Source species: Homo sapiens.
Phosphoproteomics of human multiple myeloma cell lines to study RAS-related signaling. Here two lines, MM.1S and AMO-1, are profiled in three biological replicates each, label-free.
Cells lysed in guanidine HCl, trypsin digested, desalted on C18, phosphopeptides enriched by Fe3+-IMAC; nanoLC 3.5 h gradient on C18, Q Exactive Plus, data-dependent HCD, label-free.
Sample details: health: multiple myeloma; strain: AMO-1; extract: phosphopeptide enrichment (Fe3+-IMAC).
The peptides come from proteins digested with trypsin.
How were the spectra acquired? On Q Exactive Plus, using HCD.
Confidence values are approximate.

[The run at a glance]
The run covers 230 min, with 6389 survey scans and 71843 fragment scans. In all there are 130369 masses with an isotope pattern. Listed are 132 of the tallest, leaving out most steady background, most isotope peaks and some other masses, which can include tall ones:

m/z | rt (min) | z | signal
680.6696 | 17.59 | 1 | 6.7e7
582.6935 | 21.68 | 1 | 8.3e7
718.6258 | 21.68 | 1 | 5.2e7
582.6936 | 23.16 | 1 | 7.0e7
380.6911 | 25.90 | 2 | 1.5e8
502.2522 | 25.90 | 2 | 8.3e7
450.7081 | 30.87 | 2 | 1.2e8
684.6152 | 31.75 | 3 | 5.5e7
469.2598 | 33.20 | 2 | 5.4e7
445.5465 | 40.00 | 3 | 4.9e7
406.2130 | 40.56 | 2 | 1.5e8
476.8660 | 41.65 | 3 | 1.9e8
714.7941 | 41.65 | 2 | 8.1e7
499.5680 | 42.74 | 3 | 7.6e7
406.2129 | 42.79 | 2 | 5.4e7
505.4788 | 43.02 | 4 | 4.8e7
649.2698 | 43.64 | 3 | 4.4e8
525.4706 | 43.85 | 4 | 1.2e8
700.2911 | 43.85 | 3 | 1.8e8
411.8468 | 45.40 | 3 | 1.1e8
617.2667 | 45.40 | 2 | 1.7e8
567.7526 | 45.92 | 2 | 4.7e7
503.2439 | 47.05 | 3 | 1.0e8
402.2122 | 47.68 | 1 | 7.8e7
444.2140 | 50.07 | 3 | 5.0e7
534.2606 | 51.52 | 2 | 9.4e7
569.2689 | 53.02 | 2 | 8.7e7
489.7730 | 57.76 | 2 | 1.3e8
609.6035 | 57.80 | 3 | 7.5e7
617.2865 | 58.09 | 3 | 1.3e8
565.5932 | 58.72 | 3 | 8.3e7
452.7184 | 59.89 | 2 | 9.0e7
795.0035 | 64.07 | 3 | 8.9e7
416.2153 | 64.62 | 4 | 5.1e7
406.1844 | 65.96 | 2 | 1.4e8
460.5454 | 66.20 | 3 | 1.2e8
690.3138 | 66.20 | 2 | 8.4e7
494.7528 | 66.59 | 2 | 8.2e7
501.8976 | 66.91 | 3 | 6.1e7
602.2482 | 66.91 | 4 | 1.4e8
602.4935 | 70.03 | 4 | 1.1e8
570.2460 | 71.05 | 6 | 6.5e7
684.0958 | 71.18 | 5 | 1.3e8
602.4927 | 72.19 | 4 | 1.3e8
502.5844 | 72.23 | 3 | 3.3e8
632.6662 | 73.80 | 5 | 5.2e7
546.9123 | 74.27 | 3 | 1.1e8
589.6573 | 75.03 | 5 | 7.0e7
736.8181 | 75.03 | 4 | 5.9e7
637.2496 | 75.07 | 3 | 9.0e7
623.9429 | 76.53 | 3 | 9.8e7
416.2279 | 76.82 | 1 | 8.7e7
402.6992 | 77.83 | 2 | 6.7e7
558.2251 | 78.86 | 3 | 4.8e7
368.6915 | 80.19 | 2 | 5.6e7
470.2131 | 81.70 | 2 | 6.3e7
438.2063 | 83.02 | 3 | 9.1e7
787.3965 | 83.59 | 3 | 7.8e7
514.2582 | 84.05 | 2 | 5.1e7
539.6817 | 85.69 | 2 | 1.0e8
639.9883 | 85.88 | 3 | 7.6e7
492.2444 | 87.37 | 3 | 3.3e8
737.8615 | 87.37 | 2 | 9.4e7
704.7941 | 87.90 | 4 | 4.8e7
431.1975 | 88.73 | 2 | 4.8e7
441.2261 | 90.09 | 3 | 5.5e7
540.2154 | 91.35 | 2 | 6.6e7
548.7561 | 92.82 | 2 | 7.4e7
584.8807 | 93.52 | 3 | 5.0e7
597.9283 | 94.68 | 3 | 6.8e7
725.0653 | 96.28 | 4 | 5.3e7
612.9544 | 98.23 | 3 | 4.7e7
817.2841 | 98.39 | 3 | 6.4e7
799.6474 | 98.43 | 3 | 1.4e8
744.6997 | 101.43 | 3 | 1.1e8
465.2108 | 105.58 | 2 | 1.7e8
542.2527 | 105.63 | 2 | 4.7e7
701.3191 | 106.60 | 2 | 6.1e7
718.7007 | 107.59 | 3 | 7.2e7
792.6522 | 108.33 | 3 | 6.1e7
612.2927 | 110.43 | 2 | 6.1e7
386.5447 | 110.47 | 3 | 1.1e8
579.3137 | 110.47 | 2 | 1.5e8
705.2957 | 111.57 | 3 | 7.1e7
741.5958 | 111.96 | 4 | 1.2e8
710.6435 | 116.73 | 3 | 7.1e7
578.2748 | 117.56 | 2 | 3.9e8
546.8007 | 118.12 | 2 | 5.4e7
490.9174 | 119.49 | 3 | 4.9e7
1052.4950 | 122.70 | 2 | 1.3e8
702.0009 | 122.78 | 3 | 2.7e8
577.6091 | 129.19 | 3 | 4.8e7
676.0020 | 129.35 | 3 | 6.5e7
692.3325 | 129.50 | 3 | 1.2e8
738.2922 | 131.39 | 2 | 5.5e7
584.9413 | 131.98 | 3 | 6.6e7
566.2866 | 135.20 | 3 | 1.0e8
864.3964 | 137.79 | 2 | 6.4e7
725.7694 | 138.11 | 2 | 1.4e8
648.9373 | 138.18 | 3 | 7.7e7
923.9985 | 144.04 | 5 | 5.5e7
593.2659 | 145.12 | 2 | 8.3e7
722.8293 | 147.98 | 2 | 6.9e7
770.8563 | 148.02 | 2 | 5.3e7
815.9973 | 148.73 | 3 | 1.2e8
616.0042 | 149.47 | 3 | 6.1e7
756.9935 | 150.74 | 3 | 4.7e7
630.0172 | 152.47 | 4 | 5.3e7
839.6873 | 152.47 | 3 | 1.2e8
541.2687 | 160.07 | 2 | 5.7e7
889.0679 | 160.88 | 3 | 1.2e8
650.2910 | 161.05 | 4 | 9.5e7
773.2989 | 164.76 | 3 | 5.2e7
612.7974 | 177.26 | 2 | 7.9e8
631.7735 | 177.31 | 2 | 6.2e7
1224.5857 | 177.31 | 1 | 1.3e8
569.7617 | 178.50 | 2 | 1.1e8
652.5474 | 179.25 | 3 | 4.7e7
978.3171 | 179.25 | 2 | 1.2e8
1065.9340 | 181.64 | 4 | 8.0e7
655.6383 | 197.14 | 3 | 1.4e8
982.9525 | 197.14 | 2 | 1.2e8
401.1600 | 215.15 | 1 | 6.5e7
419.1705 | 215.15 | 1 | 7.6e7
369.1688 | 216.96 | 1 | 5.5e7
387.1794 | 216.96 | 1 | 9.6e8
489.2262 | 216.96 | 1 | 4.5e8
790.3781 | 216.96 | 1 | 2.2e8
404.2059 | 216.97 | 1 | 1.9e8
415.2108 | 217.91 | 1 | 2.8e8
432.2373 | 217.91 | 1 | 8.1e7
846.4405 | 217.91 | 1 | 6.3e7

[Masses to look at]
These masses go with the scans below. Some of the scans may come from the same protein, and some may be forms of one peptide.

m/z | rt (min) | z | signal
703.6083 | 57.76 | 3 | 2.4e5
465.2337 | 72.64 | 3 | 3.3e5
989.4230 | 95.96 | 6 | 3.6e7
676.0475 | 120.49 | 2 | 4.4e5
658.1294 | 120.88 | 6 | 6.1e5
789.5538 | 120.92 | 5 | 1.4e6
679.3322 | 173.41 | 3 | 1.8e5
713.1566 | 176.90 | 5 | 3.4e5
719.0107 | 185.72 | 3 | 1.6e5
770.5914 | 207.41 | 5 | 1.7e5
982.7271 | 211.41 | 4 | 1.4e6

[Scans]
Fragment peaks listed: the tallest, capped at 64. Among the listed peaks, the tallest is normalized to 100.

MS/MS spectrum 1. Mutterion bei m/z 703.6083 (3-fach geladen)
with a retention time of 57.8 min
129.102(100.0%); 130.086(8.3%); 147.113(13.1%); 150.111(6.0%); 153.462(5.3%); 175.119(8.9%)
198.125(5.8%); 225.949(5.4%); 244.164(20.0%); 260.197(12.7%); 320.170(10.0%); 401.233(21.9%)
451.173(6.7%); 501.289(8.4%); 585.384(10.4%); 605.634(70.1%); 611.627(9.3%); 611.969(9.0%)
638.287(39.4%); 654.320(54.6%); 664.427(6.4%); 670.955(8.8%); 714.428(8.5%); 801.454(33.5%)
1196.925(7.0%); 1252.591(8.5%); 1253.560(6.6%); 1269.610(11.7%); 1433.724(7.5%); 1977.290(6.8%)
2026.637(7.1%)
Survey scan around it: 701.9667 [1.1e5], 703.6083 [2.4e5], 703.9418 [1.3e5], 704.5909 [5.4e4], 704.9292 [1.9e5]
Best candidate: RYS(ph)GS(ph)DS(ph)DSISEGKRPK
Chance of being right: 60%
Other candidates: RYS(ph)GSDS(ph)DS(ph)ISEGKRPK - 5%; RYSGS(ph)DS(ph)DS(ph)ISEGKRPK - 5%
These differ only in where the modification sits.
Annotated peaks, assuming the first: 129.102 y1-H2O | 130.086 y1-NH3 | 147.113 y1 | 244.164 y2 | 320.170 b2 | 401.233 y7^2+ | 501.289 y9^2+ | 585.384 y5 | 670.955 parent-H3PO4^3+ | 714.428 y6 | 801.454 y7

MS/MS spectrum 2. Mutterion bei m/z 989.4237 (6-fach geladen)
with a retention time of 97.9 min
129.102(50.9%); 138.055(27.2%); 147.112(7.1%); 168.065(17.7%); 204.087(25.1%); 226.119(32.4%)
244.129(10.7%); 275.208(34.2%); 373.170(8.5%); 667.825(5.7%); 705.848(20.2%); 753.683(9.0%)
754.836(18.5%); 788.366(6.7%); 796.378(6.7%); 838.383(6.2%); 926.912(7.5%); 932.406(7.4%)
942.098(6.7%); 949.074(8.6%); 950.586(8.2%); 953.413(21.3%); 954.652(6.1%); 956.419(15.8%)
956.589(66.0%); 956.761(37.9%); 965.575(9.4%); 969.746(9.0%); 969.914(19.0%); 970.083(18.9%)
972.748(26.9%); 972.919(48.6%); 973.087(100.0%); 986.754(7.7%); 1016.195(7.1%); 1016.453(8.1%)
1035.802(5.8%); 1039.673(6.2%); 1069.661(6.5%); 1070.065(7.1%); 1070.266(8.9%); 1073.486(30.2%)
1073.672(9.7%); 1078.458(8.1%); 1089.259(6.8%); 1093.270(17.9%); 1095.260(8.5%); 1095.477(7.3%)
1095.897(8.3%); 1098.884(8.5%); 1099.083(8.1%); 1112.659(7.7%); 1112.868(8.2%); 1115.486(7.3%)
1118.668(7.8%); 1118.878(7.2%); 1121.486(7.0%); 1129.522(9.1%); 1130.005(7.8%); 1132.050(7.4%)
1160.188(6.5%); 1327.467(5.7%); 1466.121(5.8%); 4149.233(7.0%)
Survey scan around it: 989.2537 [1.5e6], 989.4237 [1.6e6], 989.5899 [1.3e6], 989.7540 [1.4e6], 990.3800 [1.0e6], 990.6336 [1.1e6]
Best candidate: no confident match

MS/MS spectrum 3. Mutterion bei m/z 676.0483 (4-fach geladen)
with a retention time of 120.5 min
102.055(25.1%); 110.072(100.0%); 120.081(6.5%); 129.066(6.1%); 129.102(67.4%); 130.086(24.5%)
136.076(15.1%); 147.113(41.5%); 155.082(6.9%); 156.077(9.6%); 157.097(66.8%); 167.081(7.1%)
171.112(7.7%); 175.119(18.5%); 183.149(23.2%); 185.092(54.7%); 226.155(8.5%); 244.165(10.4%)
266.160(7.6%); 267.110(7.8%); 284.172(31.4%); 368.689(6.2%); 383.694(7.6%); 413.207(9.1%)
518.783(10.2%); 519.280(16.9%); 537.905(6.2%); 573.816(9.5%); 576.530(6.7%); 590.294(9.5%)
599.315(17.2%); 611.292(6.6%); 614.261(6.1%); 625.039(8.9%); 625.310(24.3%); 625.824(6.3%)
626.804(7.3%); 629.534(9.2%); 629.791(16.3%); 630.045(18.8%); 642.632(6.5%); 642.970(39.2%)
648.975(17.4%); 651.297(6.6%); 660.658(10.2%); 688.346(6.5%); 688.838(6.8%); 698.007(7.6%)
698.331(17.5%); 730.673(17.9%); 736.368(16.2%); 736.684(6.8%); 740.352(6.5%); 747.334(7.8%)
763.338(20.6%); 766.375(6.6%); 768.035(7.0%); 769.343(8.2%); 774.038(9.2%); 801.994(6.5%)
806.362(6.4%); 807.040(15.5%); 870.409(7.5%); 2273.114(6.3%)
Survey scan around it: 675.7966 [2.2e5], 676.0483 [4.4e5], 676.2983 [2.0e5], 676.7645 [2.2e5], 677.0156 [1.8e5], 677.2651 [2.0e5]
Best candidate: SPLDQRS(ph)PYGSRS(ph)PFEHSVEHK via the M+1 peak
Chance of being right: 55%
Other candidates: SPLDQRS(ph)PYGS(ph)RSPFEHSVEHK via the M+1 peak - 15%; SPLDQRS(ph)PY(ph)GSRSPFEHSVEHK via the M+1 peak - 10%
These differ only in where the modification sits.
Annotated peaks, assuming the first: 102.055 immonium E | 110.072 immonium H | 120.081 immonium F | 129.102 y1-H2O | 130.086 y1-NH3 | 136.076 immonium Y | 147.113 y1 | 157.097 a2 | 167.081 b2-H2O | 185.092 b2 | 266.160 y2-H2O | 267.110 internal-EH | 284.172 y2 | 368.689 y6^2+ | 383.694 b7-H3PO4^2+ | 413.207 b4 | 599.315 y5 | 651.297 parent-H3PO4^4+ | 736.368 y6 | 747.334 b13-H3PO4^2+ | 766.375 b7-H3PO4

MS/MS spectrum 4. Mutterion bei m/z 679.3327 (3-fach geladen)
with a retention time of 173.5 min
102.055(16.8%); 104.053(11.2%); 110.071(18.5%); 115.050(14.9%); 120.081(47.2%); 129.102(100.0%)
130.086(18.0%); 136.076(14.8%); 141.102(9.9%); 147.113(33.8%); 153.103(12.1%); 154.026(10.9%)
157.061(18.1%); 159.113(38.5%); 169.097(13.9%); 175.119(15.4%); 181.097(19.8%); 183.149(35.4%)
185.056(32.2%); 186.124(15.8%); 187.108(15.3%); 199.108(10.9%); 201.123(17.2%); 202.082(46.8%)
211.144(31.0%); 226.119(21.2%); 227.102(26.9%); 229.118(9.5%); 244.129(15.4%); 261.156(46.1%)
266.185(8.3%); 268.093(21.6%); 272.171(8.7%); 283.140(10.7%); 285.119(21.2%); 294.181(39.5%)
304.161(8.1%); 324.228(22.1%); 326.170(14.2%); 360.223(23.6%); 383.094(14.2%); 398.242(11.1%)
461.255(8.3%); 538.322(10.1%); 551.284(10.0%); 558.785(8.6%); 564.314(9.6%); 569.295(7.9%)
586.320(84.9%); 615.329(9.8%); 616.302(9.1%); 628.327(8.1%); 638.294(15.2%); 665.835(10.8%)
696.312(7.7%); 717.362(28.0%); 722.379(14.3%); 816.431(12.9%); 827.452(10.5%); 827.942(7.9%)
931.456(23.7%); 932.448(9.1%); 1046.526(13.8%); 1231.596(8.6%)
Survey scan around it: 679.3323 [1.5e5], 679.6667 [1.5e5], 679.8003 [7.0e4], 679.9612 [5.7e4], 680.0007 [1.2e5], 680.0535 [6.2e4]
Best candidate: SNT(ph)PILVDGKDVMPEVNK
Chance of being right: 99%
Annotated peaks: 102.055 immonium E | 104.053 immonium M | 129.102 y1-H2O | 130.086 y1-NH3 | 147.113 y1 | 185.056 b2-NH3 | 202.082 b2 | 244.129 y2-NH3 | 261.156 y2 | 285.119 b3-H3PO4 | 324.228 internal-PIL | 326.170 internal-PEV | 360.223 y3 | 383.094 b3 | 538.322 internal-PILVD | 558.785 y10^2+ | 569.295 y5-NH3 | 586.320 y5 | 616.302 y11^2+ | 665.835 y12^2+ | 717.362 y6 | 722.379 y13^2+ | 816.431 y7 | 827.452 y15^2+ | 931.456 y8 | 1231.596 y11

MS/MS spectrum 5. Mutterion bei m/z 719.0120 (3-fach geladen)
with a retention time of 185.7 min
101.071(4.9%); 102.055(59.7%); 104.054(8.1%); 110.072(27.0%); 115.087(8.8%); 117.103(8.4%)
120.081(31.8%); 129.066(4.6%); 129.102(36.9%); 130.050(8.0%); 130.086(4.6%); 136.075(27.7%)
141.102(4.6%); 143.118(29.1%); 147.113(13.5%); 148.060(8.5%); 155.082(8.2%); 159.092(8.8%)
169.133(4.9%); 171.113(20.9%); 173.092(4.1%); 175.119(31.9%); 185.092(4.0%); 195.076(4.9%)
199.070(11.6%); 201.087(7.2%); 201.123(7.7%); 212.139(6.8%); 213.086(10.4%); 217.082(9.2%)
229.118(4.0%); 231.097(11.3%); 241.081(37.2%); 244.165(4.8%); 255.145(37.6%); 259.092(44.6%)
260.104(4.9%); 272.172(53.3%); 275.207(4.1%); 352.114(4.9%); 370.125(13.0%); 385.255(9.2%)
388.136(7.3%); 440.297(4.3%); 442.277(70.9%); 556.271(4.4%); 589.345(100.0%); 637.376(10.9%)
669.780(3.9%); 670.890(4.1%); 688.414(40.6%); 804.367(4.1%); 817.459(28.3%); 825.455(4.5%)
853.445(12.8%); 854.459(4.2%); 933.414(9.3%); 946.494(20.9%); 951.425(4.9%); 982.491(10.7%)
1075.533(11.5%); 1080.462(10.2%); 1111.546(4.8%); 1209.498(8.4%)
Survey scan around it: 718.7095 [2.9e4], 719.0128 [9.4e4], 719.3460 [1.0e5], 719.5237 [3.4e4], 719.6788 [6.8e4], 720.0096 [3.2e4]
Best candidate: GILRS(ph)QSEEEEEVFGIPR
Chance of being right: 85%
Other candidates: GILRSQS(ph)EEEEEVFGIPR - 5%
These differ only in where the modification sits.
Annotated peaks, assuming the first: 101.071 immonium Q | 102.055 immonium E | 120.081 immonium F | 143.118 a2 | 171.113 b2 | 175.119 y1 | 199.070 internal-SE-H2O | 201.123 internal-EV-CO | 212.139 b4-NH3^2+ | 217.082 internal-SE | 229.118 internal-EV | 231.097 internal-EE-CO | 241.081 internal-EE-H2O | 255.145 y2-NH3 | 259.092 internal-EE | 272.172 y2 | 370.125 internal-EEE-H2O | 385.255 y3 | 388.136 internal-EEE | 440.297 b4 | 442.277 y4 | 556.271 b10-H3PO4^2+ | 589.345 y5 | 637.376 b6-H3PO4 | 669.780 b11^2+ | 688.414 y6 | 804.367 b7-H2O | 817.459 y7 | 853.445 b8-H3PO4 | 933.414 b8-H2O | 946.494 y8 | 951.425 b8 | 982.491 b9-H3PO4 | 1075.533 y9 | 1080.462 b9 | 1111.546 b10-H3PO4 | 1209.498 b10

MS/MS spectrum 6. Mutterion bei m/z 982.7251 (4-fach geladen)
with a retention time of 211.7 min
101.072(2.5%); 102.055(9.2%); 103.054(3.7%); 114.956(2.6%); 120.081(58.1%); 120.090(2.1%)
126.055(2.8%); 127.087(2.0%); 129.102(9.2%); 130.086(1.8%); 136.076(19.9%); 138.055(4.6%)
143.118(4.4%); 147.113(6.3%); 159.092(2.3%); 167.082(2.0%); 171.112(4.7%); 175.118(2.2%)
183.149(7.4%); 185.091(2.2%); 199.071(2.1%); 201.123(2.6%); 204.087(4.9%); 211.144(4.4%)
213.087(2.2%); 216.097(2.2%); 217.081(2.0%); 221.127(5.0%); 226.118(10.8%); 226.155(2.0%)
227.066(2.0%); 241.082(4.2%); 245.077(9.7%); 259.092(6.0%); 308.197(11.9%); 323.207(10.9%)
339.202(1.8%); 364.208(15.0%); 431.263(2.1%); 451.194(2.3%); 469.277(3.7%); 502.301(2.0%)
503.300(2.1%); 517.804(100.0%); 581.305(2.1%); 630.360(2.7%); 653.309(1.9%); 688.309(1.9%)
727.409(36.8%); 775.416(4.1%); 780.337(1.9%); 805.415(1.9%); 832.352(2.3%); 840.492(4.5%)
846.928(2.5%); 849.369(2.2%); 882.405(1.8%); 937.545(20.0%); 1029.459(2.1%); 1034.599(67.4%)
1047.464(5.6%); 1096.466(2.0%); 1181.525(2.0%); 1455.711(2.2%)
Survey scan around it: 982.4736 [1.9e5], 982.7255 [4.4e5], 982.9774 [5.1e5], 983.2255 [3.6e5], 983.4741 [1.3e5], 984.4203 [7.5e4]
Best candidate: FTSSQTQS(ph)PTPPKPPS(ph)PSFELGLSSFPPLPGAAGNLK via the M+1 peak
Chance of being right: 15%
Other candidates: FTS(ph)SQTQSPTPPKPPS(ph)PSFELGLSSFPPLPGAAGNLK via the M+1 peak - 5%; FTSS(ph)QTQSPTPPKPPS(ph)PSFELGLSSFPPLPGAAGNLK via the M+1 peak - 5%; FTSSQTQS(ph)PTPPKPPSPSFELGLS(ph)SFPPLPGAAGNLK via the M+1 peak - 5%
These differ only in where the modification sits.
Annotated peaks, assuming the first: 101.072 immonium Q | 102.055 immonium E | 120.081 immonium F | 129.102 y1-H2O | 130.086 y1-NH3 | 143.118 internal-LG-CO | 147.113 y1 | 167.082 internal-PS-H2O | 171.112 internal-LG | 183.149 internal-PL-CO | 185.091 internal-PS | 201.123 internal-LS | 211.144 internal-PL | 216.097 internal-SQ | 221.127 a2 | 226.118 internal-PGA | 226.155 internal-PK | 308.197 internal-PPL | 323.207 internal-PPK | 339.202 internal-LPGA | 364.208 y8^2+ | 431.263 y4 | 469.277 y10^2+ | 502.301 y5 | 503.300 y5 isotope | 517.804 y11^2+ | 630.360 y7 | 727.409 y8 | 840.492 y9 | 849.369 b8-H3PO4 | 937.545 y10 | 1034.599 y11 | 1047.464 b10-H3PO4

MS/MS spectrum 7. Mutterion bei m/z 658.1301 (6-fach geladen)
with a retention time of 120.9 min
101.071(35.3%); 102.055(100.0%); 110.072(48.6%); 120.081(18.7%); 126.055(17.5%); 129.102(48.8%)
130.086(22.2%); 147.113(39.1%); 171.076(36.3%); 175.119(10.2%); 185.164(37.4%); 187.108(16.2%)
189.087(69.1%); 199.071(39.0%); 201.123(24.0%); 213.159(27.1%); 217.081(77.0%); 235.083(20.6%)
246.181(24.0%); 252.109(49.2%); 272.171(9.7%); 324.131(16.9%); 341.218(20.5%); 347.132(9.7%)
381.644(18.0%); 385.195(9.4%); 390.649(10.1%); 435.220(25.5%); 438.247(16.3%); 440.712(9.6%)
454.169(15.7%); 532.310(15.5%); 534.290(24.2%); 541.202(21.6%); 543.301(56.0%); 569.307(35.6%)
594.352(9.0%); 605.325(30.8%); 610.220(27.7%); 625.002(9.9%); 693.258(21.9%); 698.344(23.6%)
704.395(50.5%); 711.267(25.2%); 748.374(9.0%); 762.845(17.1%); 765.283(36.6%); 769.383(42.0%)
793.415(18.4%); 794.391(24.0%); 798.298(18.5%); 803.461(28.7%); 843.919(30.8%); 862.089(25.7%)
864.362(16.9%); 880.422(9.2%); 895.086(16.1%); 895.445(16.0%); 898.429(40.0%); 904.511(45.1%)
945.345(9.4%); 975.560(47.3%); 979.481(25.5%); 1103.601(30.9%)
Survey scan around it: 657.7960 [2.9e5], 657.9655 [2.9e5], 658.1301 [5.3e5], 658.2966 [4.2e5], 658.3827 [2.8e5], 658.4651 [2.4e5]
Best candidate: NHSDSSTSES(ph)EVSSVSPLKNKHPDEDAVEAEGHEVK via the M+2 peak
Chance of being right: 20%
Other candidates: NHSDSSTSESEVSSVS(ph)PLKNKHPDEDAVEAEGHEVK via the M+2 peak - 20%; NHSDSS(ph)TSESEVSSVSPLKNKHPDEDAVEAEGHEVK via the M+2 peak - 20%; NHSDSSTS(ph)ESEVSSVSPLKNKHPDEDAVEAEGHEVK via the M+2 peak - 10%
These differ only in where the modification sits.
Annotated peaks, assuming the first: 102.055 immonium E | 110.072 immonium H | 129.102 y1-H2O | 130.086 y1-NH3 | 147.113 y1 | 235.083 b2-NH3 | 246.181 y2 | 252.109 b2 | 324.131 internal-EGH | 385.195 y7^2+ | 440.712 y8-H2O^2+ | 454.169 b4 | 541.202 b5 | 569.307 y5 | 610.220 b6-H2O | 698.344 y6 | 711.267 b7-H2O | 762.845 y14^2+ | 769.383 y7 | 798.298 b8-H2O | 880.422 y8-H2O | 898.429 y8 | 945.345 b9 | 979.481 y9-H2O

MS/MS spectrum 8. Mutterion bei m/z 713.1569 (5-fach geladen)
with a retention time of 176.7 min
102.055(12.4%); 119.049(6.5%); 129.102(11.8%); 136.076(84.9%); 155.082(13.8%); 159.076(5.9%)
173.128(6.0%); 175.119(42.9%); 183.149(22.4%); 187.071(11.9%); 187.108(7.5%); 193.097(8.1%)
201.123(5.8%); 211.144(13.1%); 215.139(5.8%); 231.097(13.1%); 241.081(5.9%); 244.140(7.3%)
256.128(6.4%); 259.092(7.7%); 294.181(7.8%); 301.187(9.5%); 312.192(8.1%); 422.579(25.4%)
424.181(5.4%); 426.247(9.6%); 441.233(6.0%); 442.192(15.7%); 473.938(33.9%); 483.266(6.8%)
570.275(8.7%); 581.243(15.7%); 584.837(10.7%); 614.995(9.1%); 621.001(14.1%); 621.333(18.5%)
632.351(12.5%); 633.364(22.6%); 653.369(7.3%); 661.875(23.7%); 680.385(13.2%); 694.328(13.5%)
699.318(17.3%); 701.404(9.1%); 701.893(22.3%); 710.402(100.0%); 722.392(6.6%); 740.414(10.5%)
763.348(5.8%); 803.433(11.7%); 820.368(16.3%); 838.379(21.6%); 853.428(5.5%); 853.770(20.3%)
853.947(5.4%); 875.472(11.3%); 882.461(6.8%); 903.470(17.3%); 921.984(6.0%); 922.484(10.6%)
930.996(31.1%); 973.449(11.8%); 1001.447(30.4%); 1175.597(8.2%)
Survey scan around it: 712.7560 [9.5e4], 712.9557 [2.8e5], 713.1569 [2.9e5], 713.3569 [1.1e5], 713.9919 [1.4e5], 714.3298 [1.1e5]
Best candidate: RSS(ph)LGLSGYPLTEEEPGTGEPGPGGPYPRPLRR via the M+2 peak
Chance of being right: 80%
Other candidates: RS(ph)SLGLSGYPLTEEEPGTGEPGPGGPYPRPLRR via the M+2 peak - 10%
These differ only in where the modification sits.
Annotated peaks, assuming the first: 102.055 immonium E | 136.076 immonium Y | 155.082 internal-PG | 159.076 internal-GT | 173.128 internal-LS-CO | 175.119 y1 | 183.149 internal-PL-CO | 187.071 internal-GE | 201.123 internal-LS | 211.144 internal-PL | 215.139 internal-LT | 231.097 internal-TE | 241.081 internal-EE-H2O | 244.140 b2 | 256.128 internal-PGT | 259.092 internal-EE | 294.181 internal-PLT-H2O | 312.192 internal-PLT | 422.579 y11^3+ | 426.247 b4-H3PO4 | 441.233 internal-PLTE | 442.192 internal-PGTGE | 473.938 y13^3+ | 483.266 b5-H3PO4 | 570.275 internal-PLTEE | 581.243 b5 | 584.837 y10^2+ | 621.001 y18^3+ | 621.333 y18^3+ isotope | 633.364 y11^2+ | 661.875 y12^2+ | 694.328 b6 | 699.318 internal-PLTEEE | 701.893 y13-NH3^2+ | 710.402 y13^2+ | 763.348 b7-H2O | 803.433 y15^2+ | 820.368 b8-H2O | 838.379 b8 | 853.770 y24^3+ | 882.461 y17^2+ | 903.470 b9-H3PO4 | 921.984 y18-H2O^2+ | 922.484 y18-NH3^2+ | 930.996 y18^2+ | 973.449 a9 | 1001.447 b9

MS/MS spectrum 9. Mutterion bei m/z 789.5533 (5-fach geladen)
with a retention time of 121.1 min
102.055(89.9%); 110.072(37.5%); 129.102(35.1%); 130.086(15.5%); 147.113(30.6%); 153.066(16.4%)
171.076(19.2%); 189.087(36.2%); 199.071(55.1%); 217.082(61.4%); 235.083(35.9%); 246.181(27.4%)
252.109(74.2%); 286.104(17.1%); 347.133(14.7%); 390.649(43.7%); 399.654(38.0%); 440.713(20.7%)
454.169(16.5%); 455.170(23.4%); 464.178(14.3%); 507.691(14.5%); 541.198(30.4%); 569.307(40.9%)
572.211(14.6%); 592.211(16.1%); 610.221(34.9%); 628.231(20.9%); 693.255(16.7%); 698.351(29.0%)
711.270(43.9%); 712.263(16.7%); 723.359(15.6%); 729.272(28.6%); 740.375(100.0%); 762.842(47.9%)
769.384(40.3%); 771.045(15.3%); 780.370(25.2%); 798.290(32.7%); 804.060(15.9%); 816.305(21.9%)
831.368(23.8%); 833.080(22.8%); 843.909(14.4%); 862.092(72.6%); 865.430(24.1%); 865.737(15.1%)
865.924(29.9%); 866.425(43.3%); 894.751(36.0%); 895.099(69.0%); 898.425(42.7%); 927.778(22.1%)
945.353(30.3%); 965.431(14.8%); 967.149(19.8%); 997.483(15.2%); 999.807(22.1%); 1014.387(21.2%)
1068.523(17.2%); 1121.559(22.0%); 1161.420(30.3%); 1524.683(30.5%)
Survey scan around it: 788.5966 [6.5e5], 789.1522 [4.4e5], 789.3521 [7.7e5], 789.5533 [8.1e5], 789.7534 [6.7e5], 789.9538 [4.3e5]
Best candidate: NHSDSSTSESEVSSVS(ph)PLKNKHPDEDAVEAEGHEVK via the M+2 peak
Chance of being right: 40%
Other candidates: NHSDSSTSES(ph)EVSSVSPLKNKHPDEDAVEAEGHEVK via the M+2 peak - 30%; NHSDSSTSESEVSS(ph)VSPLKNKHPDEDAVEAEGHEVK via the M+2 peak - 15%; NHSDSSTSESEVS(ph)SVSPLKNKHPDEDAVEAEGHEVK via the M+2 peak - 10%
These differ only in where the modification sits.
Annotated peaks, assuming the first: 102.055 immonium E | 110.072 immonium H | 129.102 y1-H2O | 130.086 y1-NH3 | 147.113 y1 | 171.076 internal-ST-H2O | 189.087 internal-ST | 199.071 internal-SE-H2O | 217.082 internal-SE | 235.083 b2-NH3 | 246.181 y2 | 252.109 b2 | 399.654 b8-H2O^2+ | 440.713 y8-H2O^2+ | 454.169 b4 | 464.178 b9-H2O^2+ | 507.691 b10-H2O^2+ | 541.198 b5 | 569.307 y5 | 572.211 b11-H2O^2+ | 610.221 b6-H2O | 628.231 b6 | 698.351 y6 | 711.270 b7-H2O | 712.263 b7-NH3 | 729.272 b7 | 762.842 y14^2+ | 769.384 y7 | 798.290 b8-H2O | 816.305 b8 | 831.368 y15^2+ | 865.737 y23^3+ | 894.751 y24^3+ | 898.425 y8 | 927.778 y25^3+ | 945.353 b9 | 997.483 y9 | 999.807 y27^3+ | 1014.387 b10-H2O | 1068.523 y10 | 1121.559 y20^2+ | 1161.420 b11 | 1524.683 y14

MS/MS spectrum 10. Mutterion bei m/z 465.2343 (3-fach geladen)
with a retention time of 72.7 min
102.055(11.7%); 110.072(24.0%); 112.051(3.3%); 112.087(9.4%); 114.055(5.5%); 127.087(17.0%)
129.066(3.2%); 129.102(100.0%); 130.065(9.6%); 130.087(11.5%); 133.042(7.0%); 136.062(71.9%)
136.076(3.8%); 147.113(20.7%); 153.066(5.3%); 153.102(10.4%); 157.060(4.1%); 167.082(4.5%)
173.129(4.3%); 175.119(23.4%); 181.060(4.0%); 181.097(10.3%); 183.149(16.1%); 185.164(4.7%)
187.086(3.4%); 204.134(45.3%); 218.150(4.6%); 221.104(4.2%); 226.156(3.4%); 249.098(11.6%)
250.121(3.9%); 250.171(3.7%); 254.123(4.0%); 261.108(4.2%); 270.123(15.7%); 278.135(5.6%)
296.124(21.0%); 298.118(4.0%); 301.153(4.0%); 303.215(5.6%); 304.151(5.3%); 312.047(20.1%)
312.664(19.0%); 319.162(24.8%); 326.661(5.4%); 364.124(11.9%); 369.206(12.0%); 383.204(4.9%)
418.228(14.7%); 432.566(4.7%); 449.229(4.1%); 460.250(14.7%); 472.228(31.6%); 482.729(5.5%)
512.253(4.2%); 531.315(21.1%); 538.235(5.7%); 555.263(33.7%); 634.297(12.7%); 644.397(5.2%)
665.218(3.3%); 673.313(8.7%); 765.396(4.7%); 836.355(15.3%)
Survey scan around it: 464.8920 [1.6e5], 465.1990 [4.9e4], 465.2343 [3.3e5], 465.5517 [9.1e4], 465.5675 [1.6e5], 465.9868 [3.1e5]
Best candidate: NRSNT(ph)PILVDGK
Chance of being right: 99%
Annotated peaks: 112.087 immonium R-NH3 | 129.102 y1-H2O | 130.087 y1-NH3 | 147.113 y1 | 204.134 y2 | 254.123 b2-NH3 | 278.135 b5-H3PO4^2+ | 301.153 y3-H2O | 319.162 y3 | 326.661 b6-H3PO4^2+ | 383.204 b7-H3PO4^2+ | 418.228 y4 | 472.228 b4 | 531.315 y5 | 555.263 b5-H3PO4 | 644.397 y6 | 765.396 b7-H3PO4

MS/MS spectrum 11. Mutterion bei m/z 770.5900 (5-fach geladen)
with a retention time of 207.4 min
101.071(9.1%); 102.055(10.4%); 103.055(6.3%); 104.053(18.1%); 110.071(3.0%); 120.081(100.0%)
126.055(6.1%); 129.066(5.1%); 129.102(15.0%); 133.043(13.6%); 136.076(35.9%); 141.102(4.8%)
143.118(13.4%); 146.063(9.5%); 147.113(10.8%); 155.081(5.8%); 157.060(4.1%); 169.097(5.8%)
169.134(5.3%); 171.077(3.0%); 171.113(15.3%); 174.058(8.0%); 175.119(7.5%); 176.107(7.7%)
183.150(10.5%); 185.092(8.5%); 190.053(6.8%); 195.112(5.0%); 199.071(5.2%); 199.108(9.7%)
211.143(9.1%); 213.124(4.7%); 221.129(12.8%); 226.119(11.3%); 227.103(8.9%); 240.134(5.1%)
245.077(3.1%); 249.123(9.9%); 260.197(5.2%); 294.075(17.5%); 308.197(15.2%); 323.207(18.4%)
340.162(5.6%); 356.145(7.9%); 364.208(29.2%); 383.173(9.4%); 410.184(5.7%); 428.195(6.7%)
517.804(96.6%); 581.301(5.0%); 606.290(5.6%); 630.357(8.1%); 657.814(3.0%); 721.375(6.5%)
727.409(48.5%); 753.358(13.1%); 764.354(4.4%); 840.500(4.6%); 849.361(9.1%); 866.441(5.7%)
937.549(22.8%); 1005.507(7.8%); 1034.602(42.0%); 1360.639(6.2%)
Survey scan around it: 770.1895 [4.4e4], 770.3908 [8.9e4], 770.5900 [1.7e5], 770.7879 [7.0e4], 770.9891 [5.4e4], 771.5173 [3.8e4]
Best candidate: FTSSQTQS(ph)PTPPKPPSPSFELGLSSFPPLPGAAGNLK via the M+2 peak
Chance of being right: 30%
Other candidates: FTSSQTQSPTPPKPPS(ph)PSFELGLSSFPPLPGAAGNLK via the M+2 peak - 15%; FTSS(ph)QTQSPTPPKPPSPSFELGLSSFPPLPGAAGNLK via the M+2 peak - 10%; FTS(ph)SQTQSPTPPKPPSPSFELGLSSFPPLPGAAGNLK via the M+2 peak - 10%
These differ only in where the modification sits.
Annotated peaks, assuming the first: 101.071 immonium Q | 102.055 immonium E | 120.081 immonium F | 129.066 internal-GA | 129.102 y1-H2O | 143.118 internal-LG-CO | 147.113 y1 | 155.081 internal-PG | 171.113 internal-LG | 183.150 internal-PL-CO | 185.092 internal-PS | 195.112 internal-PP | 199.108 internal-PT | 211.143 internal-PL | 221.129 a2 | 226.119 internal-PGA | 249.123 b2 | 260.197 y2 | 308.197 internal-PPL | 323.207 internal-PPK | 364.208 y8^2+ | 517.804 y11^2+ | 630.357 y7 | 727.409 y8 | 840.500 y9 | 937.549 y10 | 1034.602 y11

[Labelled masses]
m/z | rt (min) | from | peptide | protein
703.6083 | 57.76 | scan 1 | RYS(ph)GS(ph)DS(ph)DSISEGKRPK (uncertain) | CHD1, if the peptide is right
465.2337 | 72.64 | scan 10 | NRSNT(ph)PILVDGK | GPI
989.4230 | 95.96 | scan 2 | unknown | -
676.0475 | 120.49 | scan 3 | SPLDQRS(ph)PYGSRS(ph)PFEHSVEHK via the M+1 peak (uncertain) | CHD1, if the peptide is right
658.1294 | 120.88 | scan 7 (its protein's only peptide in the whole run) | NHSDSSTSES(ph)EVSSVSPLKNKHPDEDAVEAEGHEVK via the M+2 peak (only a guess) | PPP4R2, if the peptide is right (rests on one peptide)
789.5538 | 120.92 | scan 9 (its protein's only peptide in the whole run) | NHSDSSTSESEVSSVS(ph)PLKNKHPDEDAVEAEGHEVK via the M+2 peak (site uncertain) | PPP4R2 (rests on one peptide)
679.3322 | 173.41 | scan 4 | SNT(ph)PILVDGKDVMPEVNK | GPI
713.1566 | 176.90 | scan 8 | RSS(ph)LGLSGYPLTEEEPGTGEPGPGGPYPRPLRR via the M+2 peak (site uncertain) | CRACR2A
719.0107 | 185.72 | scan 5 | GILRS(ph)QSEEEEEVFGIPR (site uncertain) | CRACR2A
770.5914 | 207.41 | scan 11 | FTSSQTQS(ph)PTPPKPPSPSFELGLSSFPPLPGAAGNLK via the M+2 peak (only a guess) | LARP4B, if the peptide is right
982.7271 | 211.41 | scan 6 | FTSSQTQS(ph)PTPPKPPS(ph)PSFELGLSSFPPLPGAAGNLK via the M+1 peak (only a guess) | LARP4B, if the peptide is right

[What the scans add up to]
- Scans 4 and 10: 2 peptides of Glucose-6-phosphate isomerase (GPI, P06744). These scans cover residues 105-124 of its 558 residues.
- Scans 5 and 8: 2 peptides of EF-hand calcium-binding domain-containing protein 4B (CRACR2A, Q9BSW2). These scans cover residues 420-470 of its 731 residues.